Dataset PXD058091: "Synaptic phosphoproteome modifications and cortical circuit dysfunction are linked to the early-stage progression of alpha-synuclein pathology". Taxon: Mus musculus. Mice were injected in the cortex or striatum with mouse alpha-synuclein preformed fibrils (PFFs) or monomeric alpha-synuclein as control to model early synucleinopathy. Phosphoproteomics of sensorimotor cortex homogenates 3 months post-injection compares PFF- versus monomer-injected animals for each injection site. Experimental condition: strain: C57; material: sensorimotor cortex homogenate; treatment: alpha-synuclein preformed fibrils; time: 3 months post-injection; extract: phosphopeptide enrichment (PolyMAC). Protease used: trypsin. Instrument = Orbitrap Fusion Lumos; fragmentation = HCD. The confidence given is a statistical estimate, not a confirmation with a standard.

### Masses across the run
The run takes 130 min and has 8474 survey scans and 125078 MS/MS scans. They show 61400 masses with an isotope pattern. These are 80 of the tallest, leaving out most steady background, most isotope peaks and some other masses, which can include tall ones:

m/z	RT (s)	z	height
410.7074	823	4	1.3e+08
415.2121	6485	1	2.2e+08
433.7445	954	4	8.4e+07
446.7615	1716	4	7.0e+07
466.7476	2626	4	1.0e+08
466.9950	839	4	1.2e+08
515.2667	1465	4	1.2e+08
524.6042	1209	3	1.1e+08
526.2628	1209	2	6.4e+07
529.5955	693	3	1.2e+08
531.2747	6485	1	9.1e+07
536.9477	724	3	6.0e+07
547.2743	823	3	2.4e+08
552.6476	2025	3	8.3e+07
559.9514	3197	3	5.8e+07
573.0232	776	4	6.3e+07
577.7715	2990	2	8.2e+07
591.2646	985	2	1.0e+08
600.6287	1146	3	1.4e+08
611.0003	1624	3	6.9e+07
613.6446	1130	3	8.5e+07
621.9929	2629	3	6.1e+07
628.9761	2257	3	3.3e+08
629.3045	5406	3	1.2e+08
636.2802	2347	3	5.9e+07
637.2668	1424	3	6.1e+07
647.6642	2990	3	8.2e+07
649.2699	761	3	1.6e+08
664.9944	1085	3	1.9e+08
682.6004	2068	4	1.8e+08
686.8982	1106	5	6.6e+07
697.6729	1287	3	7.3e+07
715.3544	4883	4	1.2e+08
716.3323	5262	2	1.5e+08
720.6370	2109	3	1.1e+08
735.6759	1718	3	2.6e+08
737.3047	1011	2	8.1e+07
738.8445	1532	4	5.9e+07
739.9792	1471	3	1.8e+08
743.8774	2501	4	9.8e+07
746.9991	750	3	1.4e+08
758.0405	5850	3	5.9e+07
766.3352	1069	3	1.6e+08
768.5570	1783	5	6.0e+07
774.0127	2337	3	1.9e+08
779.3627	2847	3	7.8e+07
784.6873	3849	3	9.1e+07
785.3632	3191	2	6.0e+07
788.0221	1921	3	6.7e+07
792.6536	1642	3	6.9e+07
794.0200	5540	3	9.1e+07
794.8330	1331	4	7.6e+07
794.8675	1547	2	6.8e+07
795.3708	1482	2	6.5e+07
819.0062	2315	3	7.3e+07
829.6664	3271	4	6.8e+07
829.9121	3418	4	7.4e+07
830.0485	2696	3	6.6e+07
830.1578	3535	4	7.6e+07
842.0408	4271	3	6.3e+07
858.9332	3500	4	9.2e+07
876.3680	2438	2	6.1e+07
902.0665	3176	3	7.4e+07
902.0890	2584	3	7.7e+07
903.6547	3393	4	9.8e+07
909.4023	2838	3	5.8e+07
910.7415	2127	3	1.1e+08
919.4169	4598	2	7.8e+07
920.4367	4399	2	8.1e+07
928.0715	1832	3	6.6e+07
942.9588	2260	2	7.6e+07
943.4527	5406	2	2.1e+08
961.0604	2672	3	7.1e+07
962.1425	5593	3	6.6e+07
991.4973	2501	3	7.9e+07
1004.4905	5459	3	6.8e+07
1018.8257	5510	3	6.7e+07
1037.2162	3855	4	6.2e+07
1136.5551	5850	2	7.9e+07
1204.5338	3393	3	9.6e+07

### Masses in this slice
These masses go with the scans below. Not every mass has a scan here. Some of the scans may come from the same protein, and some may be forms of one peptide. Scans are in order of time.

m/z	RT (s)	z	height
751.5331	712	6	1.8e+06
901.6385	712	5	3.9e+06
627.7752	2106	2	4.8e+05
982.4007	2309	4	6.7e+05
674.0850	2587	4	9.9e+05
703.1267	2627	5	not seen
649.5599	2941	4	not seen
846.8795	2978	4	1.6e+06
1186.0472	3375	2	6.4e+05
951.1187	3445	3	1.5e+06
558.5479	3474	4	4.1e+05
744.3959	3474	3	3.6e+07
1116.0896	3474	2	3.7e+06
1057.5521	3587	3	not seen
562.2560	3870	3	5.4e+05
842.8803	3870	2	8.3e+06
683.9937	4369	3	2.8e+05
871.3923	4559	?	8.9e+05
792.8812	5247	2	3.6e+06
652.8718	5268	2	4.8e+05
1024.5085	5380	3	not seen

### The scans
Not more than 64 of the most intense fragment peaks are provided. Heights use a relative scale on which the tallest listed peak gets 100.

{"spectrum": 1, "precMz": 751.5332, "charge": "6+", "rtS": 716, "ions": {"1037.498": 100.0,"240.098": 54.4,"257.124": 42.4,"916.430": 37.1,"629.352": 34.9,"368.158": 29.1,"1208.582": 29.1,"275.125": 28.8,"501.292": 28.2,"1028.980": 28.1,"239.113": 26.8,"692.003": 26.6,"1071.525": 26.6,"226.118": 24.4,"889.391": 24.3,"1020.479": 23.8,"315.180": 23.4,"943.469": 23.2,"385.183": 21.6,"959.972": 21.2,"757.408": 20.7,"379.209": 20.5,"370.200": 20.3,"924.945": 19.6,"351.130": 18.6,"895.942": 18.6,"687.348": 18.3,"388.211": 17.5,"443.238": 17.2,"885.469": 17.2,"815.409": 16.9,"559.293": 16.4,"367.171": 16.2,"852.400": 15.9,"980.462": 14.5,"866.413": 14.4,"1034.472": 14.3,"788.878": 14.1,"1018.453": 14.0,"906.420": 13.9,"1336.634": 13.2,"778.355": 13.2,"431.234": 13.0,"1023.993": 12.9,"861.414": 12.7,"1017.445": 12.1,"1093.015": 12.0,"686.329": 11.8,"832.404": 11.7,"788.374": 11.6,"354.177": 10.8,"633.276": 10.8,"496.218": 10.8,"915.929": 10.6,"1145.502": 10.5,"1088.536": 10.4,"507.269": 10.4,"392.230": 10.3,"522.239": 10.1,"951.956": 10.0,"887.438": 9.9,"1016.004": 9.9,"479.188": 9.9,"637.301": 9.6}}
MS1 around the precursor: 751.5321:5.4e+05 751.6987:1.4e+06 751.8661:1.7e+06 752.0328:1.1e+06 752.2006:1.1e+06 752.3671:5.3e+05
Ranked matches:
* HHLLQQQQQQQHQQQQQQQPQQQQQQHQQQQQQQR 0.99
From: TBC1 domain family member 5 (Tbc1d5, Q80XQ2)
Peak assignments: 226.118 int(QP), 257.124 int(QQ), 275.125 b2, 315.180 b5 2+, 354.177 int(QQP), 370.200 b3-H2O, 379.209 b6 2+, 385.183 int(QQQ), 388.211 b3, 431.234 y3, 443.238 b7 2+, 501.292 b4, 507.269 b8 2+, 522.239 int(QQQH), 559.293 y4, 629.352 b5, 687.348 y5, 692.003 y16 3+, 757.408 b6, 788.374 y12-NH3 2+, 788.878 y12-NH3 2+ M+1, 815.409 y6, 852.400 y13-NH3 2+, 885.469 b7, 887.438 b14-NH3 2+, 895.942 b14 2+, 916.430 y14-NH3 2+, 924.945 y14 2+, 943.469 y7, 959.972 b15 2+, 980.462 y15-NH3 2+, 1023.993 b16 2+, 1028.980 y16-NH3 2+, 1037.498 y16 2+, 1071.525 y8, 1093.015 y17-NH3 2+, 1208.582 y9, 1336.634 y10

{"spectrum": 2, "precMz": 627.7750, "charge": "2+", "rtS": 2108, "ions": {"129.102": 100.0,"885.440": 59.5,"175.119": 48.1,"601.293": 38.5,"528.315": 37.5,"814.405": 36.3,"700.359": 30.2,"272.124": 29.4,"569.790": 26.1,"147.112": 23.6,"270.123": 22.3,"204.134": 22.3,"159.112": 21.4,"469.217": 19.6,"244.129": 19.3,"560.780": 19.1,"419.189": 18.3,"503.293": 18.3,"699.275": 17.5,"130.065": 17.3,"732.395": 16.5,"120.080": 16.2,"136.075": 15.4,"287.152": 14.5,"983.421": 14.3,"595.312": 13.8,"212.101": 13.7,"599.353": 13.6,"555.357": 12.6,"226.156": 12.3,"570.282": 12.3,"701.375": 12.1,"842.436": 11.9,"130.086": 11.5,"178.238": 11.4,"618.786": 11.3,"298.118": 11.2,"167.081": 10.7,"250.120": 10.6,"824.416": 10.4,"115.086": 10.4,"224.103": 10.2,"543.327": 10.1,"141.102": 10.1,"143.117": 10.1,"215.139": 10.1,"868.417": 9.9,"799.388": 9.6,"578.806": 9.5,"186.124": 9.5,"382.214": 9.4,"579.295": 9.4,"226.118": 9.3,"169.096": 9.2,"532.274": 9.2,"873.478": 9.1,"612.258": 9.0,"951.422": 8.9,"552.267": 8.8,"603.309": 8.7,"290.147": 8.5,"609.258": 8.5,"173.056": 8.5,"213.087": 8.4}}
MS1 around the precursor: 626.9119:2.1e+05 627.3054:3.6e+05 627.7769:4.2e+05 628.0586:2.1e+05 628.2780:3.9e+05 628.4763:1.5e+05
Ranked matches:
* DGVANVS[Phospho]IEDR 0.99
From: Superoxide dismutase [Cu-Zn] (Sod1, P08228)
Peak assignments: 173.056 b2, 175.119 y1, 244.129 a3, 272.124 b3, 290.147 y2, 419.189 y3, 532.274 y4, 601.293 y5-H3PO4, 699.275 y5, 700.359 y6-H3PO4, 814.405 y7-H3PO4, 885.440 y8-H3PO4, 983.421 y8

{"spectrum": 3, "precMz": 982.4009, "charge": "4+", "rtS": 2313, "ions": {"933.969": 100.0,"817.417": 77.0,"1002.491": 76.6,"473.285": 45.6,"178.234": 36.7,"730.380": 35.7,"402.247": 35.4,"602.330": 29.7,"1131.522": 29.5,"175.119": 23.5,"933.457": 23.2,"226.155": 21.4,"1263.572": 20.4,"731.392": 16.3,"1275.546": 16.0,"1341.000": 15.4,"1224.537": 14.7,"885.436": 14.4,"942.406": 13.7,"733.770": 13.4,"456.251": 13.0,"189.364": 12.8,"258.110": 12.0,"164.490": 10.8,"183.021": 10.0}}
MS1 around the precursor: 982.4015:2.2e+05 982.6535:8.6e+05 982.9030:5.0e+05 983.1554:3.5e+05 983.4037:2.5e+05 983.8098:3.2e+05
Ranked matches:
* KPES[Phospho]SKDSS[Phospho]EDESGPEEKQTAEEMEGQSQEAGGLR 0.10
* KPES[Phospho]SKDS[Phospho]SEDESGPEEKQTAEEMEGQSQEAGGLR 0.10
* KPES[Phospho]S[Phospho]KDSSEDESGPEEKQTAEEMEGQSQEAGGLR 0.10
* KPESS[Phospho]KDSS[Phospho]EDESGPEEKQTAEEMEGQSQEAGGLR 0.10
The fragments leave the site open.
From: ADP-ribose glycohydrolase MACROD2 (Macrod2, Q3UYG8), if the peptide is right
Peak assignments (top candidate): 175.119 y1, 226.155 b2, 258.110 int(QE), 402.247 y4, 456.251 y5-NH3, 473.285 y5, 602.330 y6, 730.380 y7, 817.417 y8, 1002.491 y10, 1131.522 y11, 1224.537 y23 2+

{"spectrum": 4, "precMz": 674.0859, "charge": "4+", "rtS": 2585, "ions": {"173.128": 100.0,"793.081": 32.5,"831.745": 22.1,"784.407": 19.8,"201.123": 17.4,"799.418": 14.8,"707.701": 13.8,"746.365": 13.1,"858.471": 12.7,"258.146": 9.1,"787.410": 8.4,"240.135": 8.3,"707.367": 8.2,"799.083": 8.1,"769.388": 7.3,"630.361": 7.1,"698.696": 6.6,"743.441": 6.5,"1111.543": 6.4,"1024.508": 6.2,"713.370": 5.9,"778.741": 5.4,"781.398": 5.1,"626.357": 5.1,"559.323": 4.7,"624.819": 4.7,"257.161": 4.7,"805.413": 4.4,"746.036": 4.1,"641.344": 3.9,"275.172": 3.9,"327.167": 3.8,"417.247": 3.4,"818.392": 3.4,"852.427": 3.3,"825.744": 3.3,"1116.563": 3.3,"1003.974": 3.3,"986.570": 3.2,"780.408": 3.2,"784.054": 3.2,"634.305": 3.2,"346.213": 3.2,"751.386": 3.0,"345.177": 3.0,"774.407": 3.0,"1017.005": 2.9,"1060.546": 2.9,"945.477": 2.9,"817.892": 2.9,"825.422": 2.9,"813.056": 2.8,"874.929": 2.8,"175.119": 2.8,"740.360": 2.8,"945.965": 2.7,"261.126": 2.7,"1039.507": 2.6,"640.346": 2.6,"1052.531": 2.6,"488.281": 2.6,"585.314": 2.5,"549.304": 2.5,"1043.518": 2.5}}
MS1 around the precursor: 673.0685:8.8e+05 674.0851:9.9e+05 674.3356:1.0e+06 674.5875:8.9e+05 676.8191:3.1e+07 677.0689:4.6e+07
Ranked matches:
* SIGSLPEREPSAS[Phospho]TSQKDLAAAAAQK 0.25
* SIGSLPEREPSASTS[Phospho]QKDLAAAAAQK 0.20
* SIGSLPEREPS[Phospho]ASTSQKDLAAAAAQK 0.20
* SIGSLPEREPSAST[Phospho]SQKDLAAAAAQK 0.15
The fragments leave the site open.
From: G protein-regulated inducer of neurite outgrowth 1 (Gprin1, Q3UNH4)
Peak assignments (top candidate): 173.128 a2, 201.123 b2, 240.135 b3-H2O, 257.161 y2-H2O, 258.146 b3, 275.172 y2, 327.167 b4-H2O, 345.177 b4, 346.213 y3, 417.247 y4, 488.281 y5, 549.304 y11-NH3 2+, 559.323 y6, 630.361 y7, 743.441 y8, 746.036 y21 3+, 831.745 y24 3+, 858.471 y9, 986.570 y10

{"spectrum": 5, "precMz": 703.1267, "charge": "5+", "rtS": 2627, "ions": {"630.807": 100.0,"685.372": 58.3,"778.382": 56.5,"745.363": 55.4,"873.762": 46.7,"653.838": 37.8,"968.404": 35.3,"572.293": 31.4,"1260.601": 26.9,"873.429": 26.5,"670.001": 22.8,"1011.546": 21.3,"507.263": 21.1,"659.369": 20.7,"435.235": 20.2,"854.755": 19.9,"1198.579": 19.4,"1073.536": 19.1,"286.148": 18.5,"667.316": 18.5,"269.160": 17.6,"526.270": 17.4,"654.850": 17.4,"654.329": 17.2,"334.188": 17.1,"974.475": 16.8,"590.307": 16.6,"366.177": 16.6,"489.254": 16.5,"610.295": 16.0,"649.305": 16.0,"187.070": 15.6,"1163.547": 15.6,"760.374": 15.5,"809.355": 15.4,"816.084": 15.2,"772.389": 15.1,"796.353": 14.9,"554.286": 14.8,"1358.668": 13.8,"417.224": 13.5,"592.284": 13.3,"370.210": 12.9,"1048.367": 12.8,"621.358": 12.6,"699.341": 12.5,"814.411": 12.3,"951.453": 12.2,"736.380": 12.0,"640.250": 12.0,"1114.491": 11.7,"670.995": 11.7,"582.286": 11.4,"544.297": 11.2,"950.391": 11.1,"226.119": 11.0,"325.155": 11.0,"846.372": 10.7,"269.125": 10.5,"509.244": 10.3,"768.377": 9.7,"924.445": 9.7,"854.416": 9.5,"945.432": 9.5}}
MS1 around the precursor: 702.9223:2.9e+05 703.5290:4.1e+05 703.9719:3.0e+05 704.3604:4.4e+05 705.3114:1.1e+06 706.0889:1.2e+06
Ranked matches:
* ERPGS[Phospho]TGEGDLVSLRENDMKPPDNTDSASTKK 0.60
* ERPGST[Phospho]GEGDLVSLRENDMKPPDNTDSASTKK 0.20
* ERPGSTGEGDLVS[Phospho]LRENDMKPPDNTDSASTKK 0.05
The fragments leave the site open.
From: G protein-regulated inducer of neurite outgrowth 1 (Gprin1, Q3UNH4)
Peak assignments (top candidate): 187.070 int(GE), 269.125 b2-NH3, 286.148 b2, 366.177 b3-NH3, 509.244 b5-H3PO4, 582.286 y11 2+, 610.295 b6-H3PO4, 621.358 y6, 630.807 y12 2+, 667.316 b7-H3PO4, 736.380 y7, 745.363 y20 3+, 760.374 y14 2+, 778.382 y21 3+, 796.353 b8-H3PO4, 809.355 b15-NH3 2+, 816.084 y22 3+, 854.416 y23 3+, 854.755 y23 3+ M+1, 873.429 y24 3+, 873.762 y24 3+ M+1, 968.404 b10-H3PO4, 1048.367 b10-H2O, 1163.547 y11, 1260.601 y12

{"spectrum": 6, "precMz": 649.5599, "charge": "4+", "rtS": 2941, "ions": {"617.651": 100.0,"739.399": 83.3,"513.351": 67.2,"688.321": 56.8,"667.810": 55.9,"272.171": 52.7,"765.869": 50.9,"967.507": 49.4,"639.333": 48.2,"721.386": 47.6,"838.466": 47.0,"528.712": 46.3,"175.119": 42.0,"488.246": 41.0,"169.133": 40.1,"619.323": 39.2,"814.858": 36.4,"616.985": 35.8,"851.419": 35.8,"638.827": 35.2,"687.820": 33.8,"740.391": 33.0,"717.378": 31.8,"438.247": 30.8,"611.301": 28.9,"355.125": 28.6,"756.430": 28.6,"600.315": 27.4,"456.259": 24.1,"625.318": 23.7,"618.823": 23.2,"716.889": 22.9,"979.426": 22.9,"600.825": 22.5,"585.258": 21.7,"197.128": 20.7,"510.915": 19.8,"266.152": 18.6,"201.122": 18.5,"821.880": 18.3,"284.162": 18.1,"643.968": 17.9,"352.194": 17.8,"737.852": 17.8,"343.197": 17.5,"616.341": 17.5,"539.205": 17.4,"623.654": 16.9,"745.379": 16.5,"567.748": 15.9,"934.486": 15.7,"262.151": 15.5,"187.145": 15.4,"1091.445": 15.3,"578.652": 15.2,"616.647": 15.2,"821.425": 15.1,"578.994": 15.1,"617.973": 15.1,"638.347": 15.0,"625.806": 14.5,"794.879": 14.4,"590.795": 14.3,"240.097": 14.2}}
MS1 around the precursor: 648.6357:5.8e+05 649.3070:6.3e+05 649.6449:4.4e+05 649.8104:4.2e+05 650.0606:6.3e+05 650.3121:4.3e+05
Ranked matches:
* KVDPPTTVEPVSLGKADS[Phospho]AS[Phospho]PSPR 0.45
* KVDPPTTVEPVSLGKADSAS[Phospho]PS[Phospho]PR 0.25
* KVDPPTTVEPVSLGKADS[Phospho]ASPS[Phospho]PR 0.20
The fragments leave the site open.
From: G protein-regulated inducer of neurite outgrowth 1 (Gprin1, Q3UNH4)
Peak assignments (top candidate): 175.119 y1, 266.152 int(PVS-H2O), 272.171 y2, 284.162 int(PVS), 343.197 b3, 438.247 y4-H2O, 456.259 y4, 567.748 y11-H3PO4 2+, 625.318 int(PPTTVE), 638.347 b6, 667.810 y13-H3PO4 2+, 721.386 b7-H2O, 739.399 b7, 765.869 y15-H3PO4 2+, 814.858 y15 2+, 838.466 b8, 967.507 b9

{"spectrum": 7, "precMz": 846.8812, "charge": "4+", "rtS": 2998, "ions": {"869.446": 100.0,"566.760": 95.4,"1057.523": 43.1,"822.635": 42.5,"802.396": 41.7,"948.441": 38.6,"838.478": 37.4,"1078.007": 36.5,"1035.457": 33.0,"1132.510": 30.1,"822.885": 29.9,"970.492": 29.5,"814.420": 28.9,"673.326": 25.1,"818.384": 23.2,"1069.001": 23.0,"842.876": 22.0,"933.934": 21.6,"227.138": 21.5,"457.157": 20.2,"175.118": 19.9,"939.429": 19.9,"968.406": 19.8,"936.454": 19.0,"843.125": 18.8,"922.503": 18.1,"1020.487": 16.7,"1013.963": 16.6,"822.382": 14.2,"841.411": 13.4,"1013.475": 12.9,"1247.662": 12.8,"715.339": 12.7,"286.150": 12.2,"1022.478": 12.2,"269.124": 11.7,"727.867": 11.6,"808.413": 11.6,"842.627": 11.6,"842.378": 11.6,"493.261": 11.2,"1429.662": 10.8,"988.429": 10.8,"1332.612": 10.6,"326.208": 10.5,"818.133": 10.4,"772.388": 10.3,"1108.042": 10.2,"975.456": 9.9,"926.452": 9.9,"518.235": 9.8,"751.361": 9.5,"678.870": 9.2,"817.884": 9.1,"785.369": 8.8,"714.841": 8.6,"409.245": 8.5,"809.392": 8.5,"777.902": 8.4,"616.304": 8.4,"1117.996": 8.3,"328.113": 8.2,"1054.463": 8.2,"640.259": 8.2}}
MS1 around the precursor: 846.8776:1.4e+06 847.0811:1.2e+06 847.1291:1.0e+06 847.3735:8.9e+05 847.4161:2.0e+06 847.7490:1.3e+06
Ranked matches:
* ERPGST[Phospho]GEGDLVSLREN[Deamidated]DMKPPDNTDSASTK 0.45
* ERPGS[Phospho]TGEGDLVSLRENDMKPPDNTDSASTK as its M+1 isotope 0.25
* ERPGST[Phospho]GEGDLVSLRENDMKPPDNTDSASTK as its M+1 isotope 0.15
From: G protein-regulated inducer of neurite outgrowth 1 (Gprin1, Q3UNH4)
Peak assignments (top candidate): 269.124 b2-NH3, 286.150 b2, 493.261 y5, 518.235 y10 2+, 566.760 y11 2+, 640.259 int(PPDNTD), 817.884 b15 2+, 822.382 parent-H3PO4 4+, 822.635 parent-H3PO4 4+ M+1, 822.885 parent-H3PO4 4+ M+2, 842.378 parent-H2O 4+, 842.627 parent-NH3 4+, 842.876 parent-NH3 4+ M+1, 843.125 parent-NH3 4+ M+2, 948.441 b18-H3PO4 2+, 968.406 b10-H3PO4, 988.429 b18-H2O 2+, 1013.963 b19-H3PO4 2+, 1035.457 y10, 1078.007 b20-H3PO4 2+, 1117.996 b20-H2O 2+, 1132.510 y11

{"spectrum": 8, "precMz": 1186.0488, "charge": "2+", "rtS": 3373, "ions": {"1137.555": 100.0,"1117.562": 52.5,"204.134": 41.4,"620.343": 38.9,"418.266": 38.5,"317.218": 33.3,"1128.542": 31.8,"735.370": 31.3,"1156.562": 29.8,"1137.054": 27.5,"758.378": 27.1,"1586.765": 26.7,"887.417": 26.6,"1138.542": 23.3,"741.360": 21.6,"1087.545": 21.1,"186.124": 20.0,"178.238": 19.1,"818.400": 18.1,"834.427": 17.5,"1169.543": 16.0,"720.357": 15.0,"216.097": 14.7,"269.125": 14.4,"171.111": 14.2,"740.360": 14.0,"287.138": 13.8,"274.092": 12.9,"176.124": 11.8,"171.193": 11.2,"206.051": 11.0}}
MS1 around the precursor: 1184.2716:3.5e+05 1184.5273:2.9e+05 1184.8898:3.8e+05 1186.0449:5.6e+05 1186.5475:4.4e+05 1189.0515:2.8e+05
Ranked matches:
* AGSASQGKAETVS[Phospho]PGEVDAMTLGK 0.98
From: G protein-regulated inducer of neurite outgrowth 1 (Gprin1, Q3UNH4)
Peak assignments: 171.111 int(LG), 186.124 y2-H2O, 204.134 y2, 216.097 b3, 269.125 b4-H2O, 287.138 b4, 317.218 y3, 418.266 y4, 620.343 y6, 735.370 y7, 740.360 b9-H2O, 741.360 b9-NH3, 758.378 b9, 834.427 y8, 887.417 b10, 1087.545 b12, 1117.562 y11, 1137.054 parent-H3PO4 2+, 1156.562 b13-H3PO4, 1586.765 y16-H3PO4

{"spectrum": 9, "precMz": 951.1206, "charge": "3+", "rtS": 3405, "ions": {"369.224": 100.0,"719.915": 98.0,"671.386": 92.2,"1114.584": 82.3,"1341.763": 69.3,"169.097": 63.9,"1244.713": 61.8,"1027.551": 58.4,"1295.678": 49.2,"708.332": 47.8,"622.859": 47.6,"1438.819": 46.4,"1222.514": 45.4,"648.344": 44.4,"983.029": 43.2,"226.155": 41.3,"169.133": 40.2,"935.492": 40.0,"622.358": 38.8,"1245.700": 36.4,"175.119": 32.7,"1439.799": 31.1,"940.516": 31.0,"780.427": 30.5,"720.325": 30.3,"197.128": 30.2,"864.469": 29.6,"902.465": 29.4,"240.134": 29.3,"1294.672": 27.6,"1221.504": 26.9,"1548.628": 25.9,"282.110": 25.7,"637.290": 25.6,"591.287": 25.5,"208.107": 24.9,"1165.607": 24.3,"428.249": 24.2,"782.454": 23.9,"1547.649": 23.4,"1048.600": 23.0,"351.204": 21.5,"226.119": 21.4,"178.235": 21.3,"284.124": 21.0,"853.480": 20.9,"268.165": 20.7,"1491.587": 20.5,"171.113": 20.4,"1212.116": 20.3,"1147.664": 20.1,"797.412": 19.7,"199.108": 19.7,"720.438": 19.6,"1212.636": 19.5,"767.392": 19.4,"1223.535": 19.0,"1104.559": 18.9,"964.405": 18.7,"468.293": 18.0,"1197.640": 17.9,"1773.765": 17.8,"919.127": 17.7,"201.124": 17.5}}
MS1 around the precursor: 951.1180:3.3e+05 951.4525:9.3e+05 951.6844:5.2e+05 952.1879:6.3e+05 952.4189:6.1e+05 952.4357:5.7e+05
Ranked matches:
* AVSS[Phospho]PPTS[Phospho]PRPGSAATISSSASNIVPPR 0.45
* AVS[Phospho]SPPTS[Phospho]PRPGSAATISSSASNIVPPR 0.25
* AVS[Phospho]S[Phospho]PPTSPRPGSAATISSSASNIVPPR 0.10
* AVSSPPT[Phospho]S[Phospho]PRPGSAATISSSASNIVPPR 0.05
The fragments leave the site open.
From: Signal recognition particle subunit SRP72 (Srp72, F8VQC1), if the peptide is right
Peak assignments (top candidate): 171.113 b2, 175.119 y1, 240.134 b3-H2O, 369.224 y3, 468.293 y4, 782.454 y7, 853.480 y8, 940.516 y9, 983.029 y20 2+, 1027.551 y10, 1114.584 y11

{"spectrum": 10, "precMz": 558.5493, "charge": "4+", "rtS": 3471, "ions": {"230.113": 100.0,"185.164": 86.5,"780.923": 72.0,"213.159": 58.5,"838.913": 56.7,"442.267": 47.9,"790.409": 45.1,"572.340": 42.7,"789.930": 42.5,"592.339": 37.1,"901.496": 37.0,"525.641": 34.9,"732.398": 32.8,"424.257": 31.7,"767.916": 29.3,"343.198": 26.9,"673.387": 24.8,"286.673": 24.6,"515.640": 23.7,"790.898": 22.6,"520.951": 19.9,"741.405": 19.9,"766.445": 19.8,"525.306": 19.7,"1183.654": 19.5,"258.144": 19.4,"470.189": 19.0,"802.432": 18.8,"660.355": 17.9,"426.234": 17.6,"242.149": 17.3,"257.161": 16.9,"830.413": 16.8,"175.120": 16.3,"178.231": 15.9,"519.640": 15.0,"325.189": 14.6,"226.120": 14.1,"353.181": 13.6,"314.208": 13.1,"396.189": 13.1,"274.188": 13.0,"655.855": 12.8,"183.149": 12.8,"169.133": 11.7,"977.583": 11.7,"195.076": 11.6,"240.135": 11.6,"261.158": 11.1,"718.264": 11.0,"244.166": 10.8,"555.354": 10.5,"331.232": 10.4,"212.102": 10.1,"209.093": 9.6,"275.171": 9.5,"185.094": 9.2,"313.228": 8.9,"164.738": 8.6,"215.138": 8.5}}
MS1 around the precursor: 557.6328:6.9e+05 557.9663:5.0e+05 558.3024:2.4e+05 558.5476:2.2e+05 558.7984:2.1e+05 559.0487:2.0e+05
Ranked matches:
* VITQIPGATS[Phospho]PGKVETPSLQK 0.85
* VITQIPGAT[Phospho]SPGKVETPSLQK 0.15
The fragments leave the site open.
From: G protein-regulated inducer of neurite outgrowth 1 (Gprin1, Q3UNH4)
Peak assignments (top candidate): 185.094 int(PS), 185.164 a2, 212.102 int(TQ-H2O), 213.159 b2, 215.138 int(IT), 226.120 int(PGA), 230.113 int(TQ), 242.149 int(QI), 257.161 y2-H2O, 258.144 y2-NH3, 275.171 y2, 286.673 y5 2+, 314.208 b3, 325.189 int(ITQ-H2O), 343.198 int(ITQ), 424.257 b4-H2O, 426.234 int(PSLQ), 442.267 b4, 555.354 b5, 572.340 y5, 592.339 y11 2+, 673.387 y6, 741.405 y15-H3PO4 2+, 789.930 y16-H3PO4 2+, 802.432 y7, 830.413 b16 2+, 838.913 y16 2+, 901.496 y8, 1183.654 y11

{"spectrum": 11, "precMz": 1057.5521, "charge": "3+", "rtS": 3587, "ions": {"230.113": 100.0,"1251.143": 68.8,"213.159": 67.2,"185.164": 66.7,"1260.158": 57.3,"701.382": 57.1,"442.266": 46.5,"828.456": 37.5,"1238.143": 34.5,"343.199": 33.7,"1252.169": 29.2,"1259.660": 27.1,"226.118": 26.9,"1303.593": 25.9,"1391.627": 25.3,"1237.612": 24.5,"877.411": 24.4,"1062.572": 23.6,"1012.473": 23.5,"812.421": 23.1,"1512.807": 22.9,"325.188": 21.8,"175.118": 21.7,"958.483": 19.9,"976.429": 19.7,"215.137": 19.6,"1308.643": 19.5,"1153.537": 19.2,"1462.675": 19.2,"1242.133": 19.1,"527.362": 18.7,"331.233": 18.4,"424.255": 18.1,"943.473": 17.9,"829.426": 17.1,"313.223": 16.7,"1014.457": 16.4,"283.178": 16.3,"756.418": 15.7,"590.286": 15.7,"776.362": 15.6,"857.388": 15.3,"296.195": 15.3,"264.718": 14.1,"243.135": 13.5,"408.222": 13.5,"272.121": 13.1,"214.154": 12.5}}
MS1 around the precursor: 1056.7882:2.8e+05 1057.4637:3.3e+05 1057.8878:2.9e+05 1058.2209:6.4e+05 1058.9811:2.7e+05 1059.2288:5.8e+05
Ranked matches:
* VITQIPGATS[Phospho]PGKVETPSLQKEQPQLSEK 0.40
* VITQIPGATSPGKVET[Phospho]PSLQKEQPQLSEK 0.30
* VITQIPGATSPGKVETPS[Phospho]LQKEQPQLSEK 0.10
* VITQIPGAT[Phospho]SPGKVETPSLQKEQPQLSEK 0.10
The fragments leave the site open.
From: G protein-regulated inducer of neurite outgrowth 1 (Gprin1, Q3UNH4)
Peak assignments (top candidate): 185.164 a2, 213.159 b2, 226.118 int(PGA), 230.113 int(GAT), 283.178 int(PGK), 296.195 b3-H2O, 325.188 int(ITQ-H2O), 343.199 int(ITQ), 424.255 b4-H2O, 442.266 b4, 701.382 y6, 812.421 y7-NH3, 958.483 y8, 1259.660 y24-H3PO4 2+, 1260.158 y24-H3PO4 2+ M+1, 1308.643 y24 2+

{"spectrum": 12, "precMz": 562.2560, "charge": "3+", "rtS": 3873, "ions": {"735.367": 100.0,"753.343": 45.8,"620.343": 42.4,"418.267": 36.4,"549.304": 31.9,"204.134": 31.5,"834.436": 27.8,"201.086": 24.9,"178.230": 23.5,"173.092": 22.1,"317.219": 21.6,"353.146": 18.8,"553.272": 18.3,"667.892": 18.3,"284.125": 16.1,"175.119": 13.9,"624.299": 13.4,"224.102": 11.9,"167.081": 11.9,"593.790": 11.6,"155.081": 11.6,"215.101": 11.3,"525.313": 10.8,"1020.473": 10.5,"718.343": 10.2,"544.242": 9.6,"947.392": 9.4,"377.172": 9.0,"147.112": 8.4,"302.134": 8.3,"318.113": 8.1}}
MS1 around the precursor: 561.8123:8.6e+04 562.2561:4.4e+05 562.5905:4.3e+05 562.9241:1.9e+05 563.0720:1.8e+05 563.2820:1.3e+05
Compared with scan 8, this peptide measures about 686.34 Da lighter. Shared peaks include that scan's y2, y3, y4, y6, y7 and y8. Shifted by that mass: that scan's b10 to 201.086 (b2 here).
Ranked matches:
* AETVS[Phospho]PGEVDAMTLGK 0.99
From: G protein-regulated inducer of neurite outgrowth 1 (Gprin1, Q3UNH4)
Peak assignments: 147.112 y1, 155.081 int(PG), 173.092 a2, 201.086 b2, 204.134 y2, 215.101 int(VD), 284.125 b3-H2O, 302.134 b3, 317.219 y3, 318.113 int(DAM), 418.267 y4, 549.304 y5, 593.790 y12-H3PO4 2+, 620.343 y6, 624.299 b7-H3PO4, 718.343 y7-NH3, 735.367 y7, 753.343 b8-H3PO4, 834.436 y8

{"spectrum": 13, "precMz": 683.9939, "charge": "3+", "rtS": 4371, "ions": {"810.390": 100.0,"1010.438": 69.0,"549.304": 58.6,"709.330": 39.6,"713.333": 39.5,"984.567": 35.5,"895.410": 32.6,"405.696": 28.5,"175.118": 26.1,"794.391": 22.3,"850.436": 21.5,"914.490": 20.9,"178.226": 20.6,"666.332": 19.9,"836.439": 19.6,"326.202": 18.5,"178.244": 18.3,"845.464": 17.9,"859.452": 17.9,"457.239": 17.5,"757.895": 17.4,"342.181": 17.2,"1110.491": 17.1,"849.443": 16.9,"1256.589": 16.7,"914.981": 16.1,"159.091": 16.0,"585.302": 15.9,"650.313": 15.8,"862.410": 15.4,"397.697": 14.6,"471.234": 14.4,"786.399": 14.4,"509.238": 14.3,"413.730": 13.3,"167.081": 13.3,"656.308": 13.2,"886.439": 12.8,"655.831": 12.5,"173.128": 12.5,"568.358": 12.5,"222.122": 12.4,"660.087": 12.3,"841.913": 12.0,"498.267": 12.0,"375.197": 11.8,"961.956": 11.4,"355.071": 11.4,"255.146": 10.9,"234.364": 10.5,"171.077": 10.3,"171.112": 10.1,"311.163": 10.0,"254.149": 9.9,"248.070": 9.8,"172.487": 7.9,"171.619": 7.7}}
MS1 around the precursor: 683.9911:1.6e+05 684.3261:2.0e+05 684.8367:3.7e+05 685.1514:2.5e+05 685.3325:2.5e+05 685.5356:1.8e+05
Ranked matches:
* T[Phospho]KRSIQFVDWC[Carbamidomethyl]PTGFK 0.55
* TKRS[Phospho]IQFVDWC[Carbamidomethyl]PTGFK 0.30
The fragments leave the site open.
From: Tubulin alpha-1B chain (Tuba1b, P05213) (or a close relative)
Peak assignments (top candidate): 159.091 imm. W, 397.697 b6 2+, 471.234 b7 2+, 549.304 y5, 568.358 b5-H3PO4, 666.332 b5, 709.330 y6, 794.391 b6, 862.410 y14-NH3 2+, 895.410 y7, 1010.438 y8, 1256.589 y10

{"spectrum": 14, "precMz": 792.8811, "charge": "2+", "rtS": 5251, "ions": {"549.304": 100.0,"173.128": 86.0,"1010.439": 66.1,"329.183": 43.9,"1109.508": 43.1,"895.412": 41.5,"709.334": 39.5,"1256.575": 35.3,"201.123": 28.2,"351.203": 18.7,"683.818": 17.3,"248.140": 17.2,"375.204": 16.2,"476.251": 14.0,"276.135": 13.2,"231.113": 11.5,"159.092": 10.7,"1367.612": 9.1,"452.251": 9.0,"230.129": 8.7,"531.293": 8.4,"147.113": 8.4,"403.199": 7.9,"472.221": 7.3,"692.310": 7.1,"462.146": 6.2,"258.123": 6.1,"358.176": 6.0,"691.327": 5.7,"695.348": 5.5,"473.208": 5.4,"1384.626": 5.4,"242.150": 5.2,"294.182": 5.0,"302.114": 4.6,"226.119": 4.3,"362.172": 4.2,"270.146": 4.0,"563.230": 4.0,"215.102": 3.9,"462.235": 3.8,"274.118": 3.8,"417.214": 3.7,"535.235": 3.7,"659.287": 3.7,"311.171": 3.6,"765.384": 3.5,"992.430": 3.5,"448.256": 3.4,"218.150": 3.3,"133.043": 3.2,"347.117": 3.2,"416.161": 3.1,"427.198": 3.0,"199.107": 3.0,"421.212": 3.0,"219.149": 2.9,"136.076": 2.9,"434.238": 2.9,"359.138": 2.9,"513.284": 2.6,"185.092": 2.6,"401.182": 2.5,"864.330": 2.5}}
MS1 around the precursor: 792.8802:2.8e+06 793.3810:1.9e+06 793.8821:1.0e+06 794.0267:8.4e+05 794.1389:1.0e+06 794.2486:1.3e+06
Ranked matches:
* SIQFVDWC[Carbamidomethyl]PTGFK 0.99
From: Tubulin alpha-1B chain (Tuba1b, P05213) (or a close relative)
Peak assignments: 133.043 imm. C(cam), 147.113 y1, 159.092 imm. W, 173.128 a2, 199.107 int(PT), 201.123 b2, 215.102 int(VD), 242.150 int(IQ), 248.140 int(QF-CO), 274.118 int(DW-CO), 276.135 int(QF), 294.182 y2, 302.114 int(DW), 311.171 b3-H2O, 329.183 b3, 347.117 int(WC[Carbamidomethyl]), 351.203 y3, 359.138 int(C[Carbamidomethyl]PT), 362.172 int(FVD), 375.204 int(QFV), 401.182 int(VDW), 403.199 int(PTGF), 416.161 int(C[Carbamidomethyl]PTG), 434.238 y4-H2O, 448.256 a4, 452.251 y4, 462.146 int(DWC[Carbamidomethyl]), 476.251 b4, 531.293 y5-H2O, 549.304 y5, 683.818 y11-H2O 2+, 691.327 y6-H2O, 692.310 y6-NH3, 709.334 y6, 895.412 y7, 992.430 y8-H2O, 1010.439 y8, 1109.508 y9, 1256.575 y10, 1367.612 y11-NH3, 1384.626 y11

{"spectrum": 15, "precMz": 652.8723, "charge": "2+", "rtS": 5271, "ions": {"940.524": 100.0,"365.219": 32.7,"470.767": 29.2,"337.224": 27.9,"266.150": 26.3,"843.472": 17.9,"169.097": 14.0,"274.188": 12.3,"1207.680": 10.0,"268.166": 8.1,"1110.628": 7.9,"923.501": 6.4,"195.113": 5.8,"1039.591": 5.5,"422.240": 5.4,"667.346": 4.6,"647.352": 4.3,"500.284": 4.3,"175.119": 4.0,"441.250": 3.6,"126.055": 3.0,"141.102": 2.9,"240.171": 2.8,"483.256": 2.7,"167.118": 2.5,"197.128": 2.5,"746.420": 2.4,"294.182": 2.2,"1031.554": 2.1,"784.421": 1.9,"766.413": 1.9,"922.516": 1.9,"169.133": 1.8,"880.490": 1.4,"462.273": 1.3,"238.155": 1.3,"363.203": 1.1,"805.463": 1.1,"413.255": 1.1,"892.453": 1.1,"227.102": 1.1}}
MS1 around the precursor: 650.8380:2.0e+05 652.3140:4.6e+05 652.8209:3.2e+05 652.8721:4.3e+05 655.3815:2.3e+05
Ranked matches:
* PPAVPPVFPEVR 0.99
From: G protein-regulated inducer of neurite outgrowth 1 (Gprin1, Q3UNH4)
Peak assignments: 141.102 int(PA-CO), 167.118 a2, 169.097 int(PA), 169.133 int(VP-CO), 175.119 y1, 195.113 b2, 197.128 int(VP), 227.102 int(PE), 238.155 a3, 266.150 b3, 268.166 int(PAV), 274.188 y2, 294.182 int(VPP), 337.224 a4, 365.219 b4, 422.240 y7 2+, 441.250 int(PPVF), 462.273 b5, 470.767 y8 2+, 483.256 y4-NH3, 500.284 y4, 647.352 y5, 667.346 int(PPVFPE), 746.420 y6, 805.463 b8, 843.472 y7, 922.516 y8-H2O, 923.501 y8-NH3, 940.524 y8, 1031.554 b10, 1039.591 y9, 1110.628 y10, 1207.680 y11

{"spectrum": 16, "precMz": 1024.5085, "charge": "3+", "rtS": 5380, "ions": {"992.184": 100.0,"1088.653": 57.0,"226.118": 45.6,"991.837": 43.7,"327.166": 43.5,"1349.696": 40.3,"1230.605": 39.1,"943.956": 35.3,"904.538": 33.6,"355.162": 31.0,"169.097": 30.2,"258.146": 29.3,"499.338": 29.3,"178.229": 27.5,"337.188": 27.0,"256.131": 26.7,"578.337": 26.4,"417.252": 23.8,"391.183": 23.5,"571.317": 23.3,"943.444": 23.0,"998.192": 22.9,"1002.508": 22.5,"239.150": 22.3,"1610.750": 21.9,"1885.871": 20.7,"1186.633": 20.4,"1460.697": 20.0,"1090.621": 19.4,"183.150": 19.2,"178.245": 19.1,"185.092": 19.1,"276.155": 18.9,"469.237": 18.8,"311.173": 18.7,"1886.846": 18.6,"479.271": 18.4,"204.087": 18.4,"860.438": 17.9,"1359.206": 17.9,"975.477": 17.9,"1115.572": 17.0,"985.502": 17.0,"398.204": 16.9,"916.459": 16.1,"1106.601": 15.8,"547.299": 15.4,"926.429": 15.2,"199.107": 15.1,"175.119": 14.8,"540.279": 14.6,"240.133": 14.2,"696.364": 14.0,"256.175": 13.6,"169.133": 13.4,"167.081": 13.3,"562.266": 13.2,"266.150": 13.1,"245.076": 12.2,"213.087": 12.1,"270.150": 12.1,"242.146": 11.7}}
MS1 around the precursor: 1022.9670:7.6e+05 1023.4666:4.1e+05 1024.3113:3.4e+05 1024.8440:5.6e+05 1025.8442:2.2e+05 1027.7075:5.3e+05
Ranked matches:
* VRPGS[Phospho]VLAAALAPQEATEPVRDVSWDEK 0.90
From: G protein-regulated inducer of neurite outgrowth 1 (Gprin1, Q3UNH4)
Peak assignments: 239.150 b2-NH3, 256.175 b2, 258.146 y2-H2O, 276.155 y2, 355.162 int(PQE), 391.183 y3, 417.252 b9-H3PO4 2+, 479.271 b5-H3PO4, 578.337 b6-H3PO4, 860.438 b8, 904.538 b10-H3PO4, 943.444 y16 2+, 991.837 parent-H3PO4 3+, 1002.508 b10, 1088.653 b12-H3PO4, 1186.633 b12, 1230.605 y10, 1349.696 b26-H3PO4 2+, 1460.697 y12, 1885.871 y16

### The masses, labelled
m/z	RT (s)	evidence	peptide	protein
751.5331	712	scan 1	HHLLQQQQQQQHQQQQQQQPQQQQQQHQQQQQQQR	Tbc1d5
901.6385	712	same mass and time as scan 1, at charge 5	HHLLQQQQQQQHQQQQQQQPQQQQQQHQQQQQQQR	Tbc1d5
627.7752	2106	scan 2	DGVANVS[Phospho]IEDR	Sod1
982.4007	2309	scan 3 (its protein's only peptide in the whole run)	KPES[Phospho]SKDSS[Phospho]EDESGPEEKQTAEEMEGQSQEAGGLR (only a guess)	Macrod2, if the peptide is right (rests on one peptide)
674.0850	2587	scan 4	SIGSLPEREPSAS[Phospho]TSQKDLAAAAAQK (site uncertain)	Gprin1
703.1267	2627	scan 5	ERPGS[Phospho]TGEGDLVSLRENDMKPPDNTDSASTKK (site uncertain)	Gprin1
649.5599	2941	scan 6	KVDPPTTVEPVSLGKADS[Phospho]AS[Phospho]PSPR (site uncertain)	Gprin1
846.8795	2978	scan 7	ERPGST[Phospho]GEGDLVSLREN[Deamidated]DMKPPDNTDSASTK (modification uncertain)	Gprin1
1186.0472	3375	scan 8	AGSASQGKAETVS[Phospho]PGEVDAMTLGK	Gprin1
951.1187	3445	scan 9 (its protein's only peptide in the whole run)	AVSS[Phospho]PPTS[Phospho]PRPGSAATISSSASNIVPPR (only a guess)	Srp72, if the peptide is right (rests on one peptide)
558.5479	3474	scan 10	VITQIPGATS[Phospho]PGKVETPSLQK (site uncertain)	Gprin1
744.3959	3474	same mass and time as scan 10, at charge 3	VITQIPGATS[Phospho]PGKVETPSLQK (site uncertain)	Gprin1
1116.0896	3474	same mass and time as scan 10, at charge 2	VITQIPGATS[Phospho]PGKVETPSLQK (site uncertain)	Gprin1
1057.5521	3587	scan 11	VITQIPGATS[Phospho]PGKVETPSLQKEQPQLSEK (site uncertain)	Gprin1
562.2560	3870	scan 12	AETVS[Phospho]PGEVDAMTLGK	Gprin1
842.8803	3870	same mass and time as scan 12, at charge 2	AETVS[Phospho]PGEVDAMTLGK	Gprin1
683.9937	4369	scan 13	T[Phospho]KRSIQFVDWC[Carbamidomethyl]PTGFK (site uncertain)	Tuba1b (or a close relative)
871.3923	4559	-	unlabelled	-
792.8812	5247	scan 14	SIQFVDWC[Carbamidomethyl]PTGFK	Tuba1b (or a close relative)
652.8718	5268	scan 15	PPAVPPVFPEVR	Gprin1
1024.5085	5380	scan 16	VRPGS[Phospho]VLAAALAPQEATEPVRDVSWDEK	Gprin1

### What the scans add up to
- Scans 4, 5, 6, 7, 8, 10, 11, 12, 15 and 16: 10 peptides of G protein-regulated inducer of neurite outgrowth 1 (Gprin1, Q3UNH4). These scans cover residues 215-246, 483-506, 567-595, 601-624, 665-690 and 801-840 of its 932 residues.
- Scans 13 and 14: 2 peptides of Tubulin alpha-1B chain (Tuba1b, P05213). These scans cover residues 337-352 of its 451 residues. Each could also come from a close relative.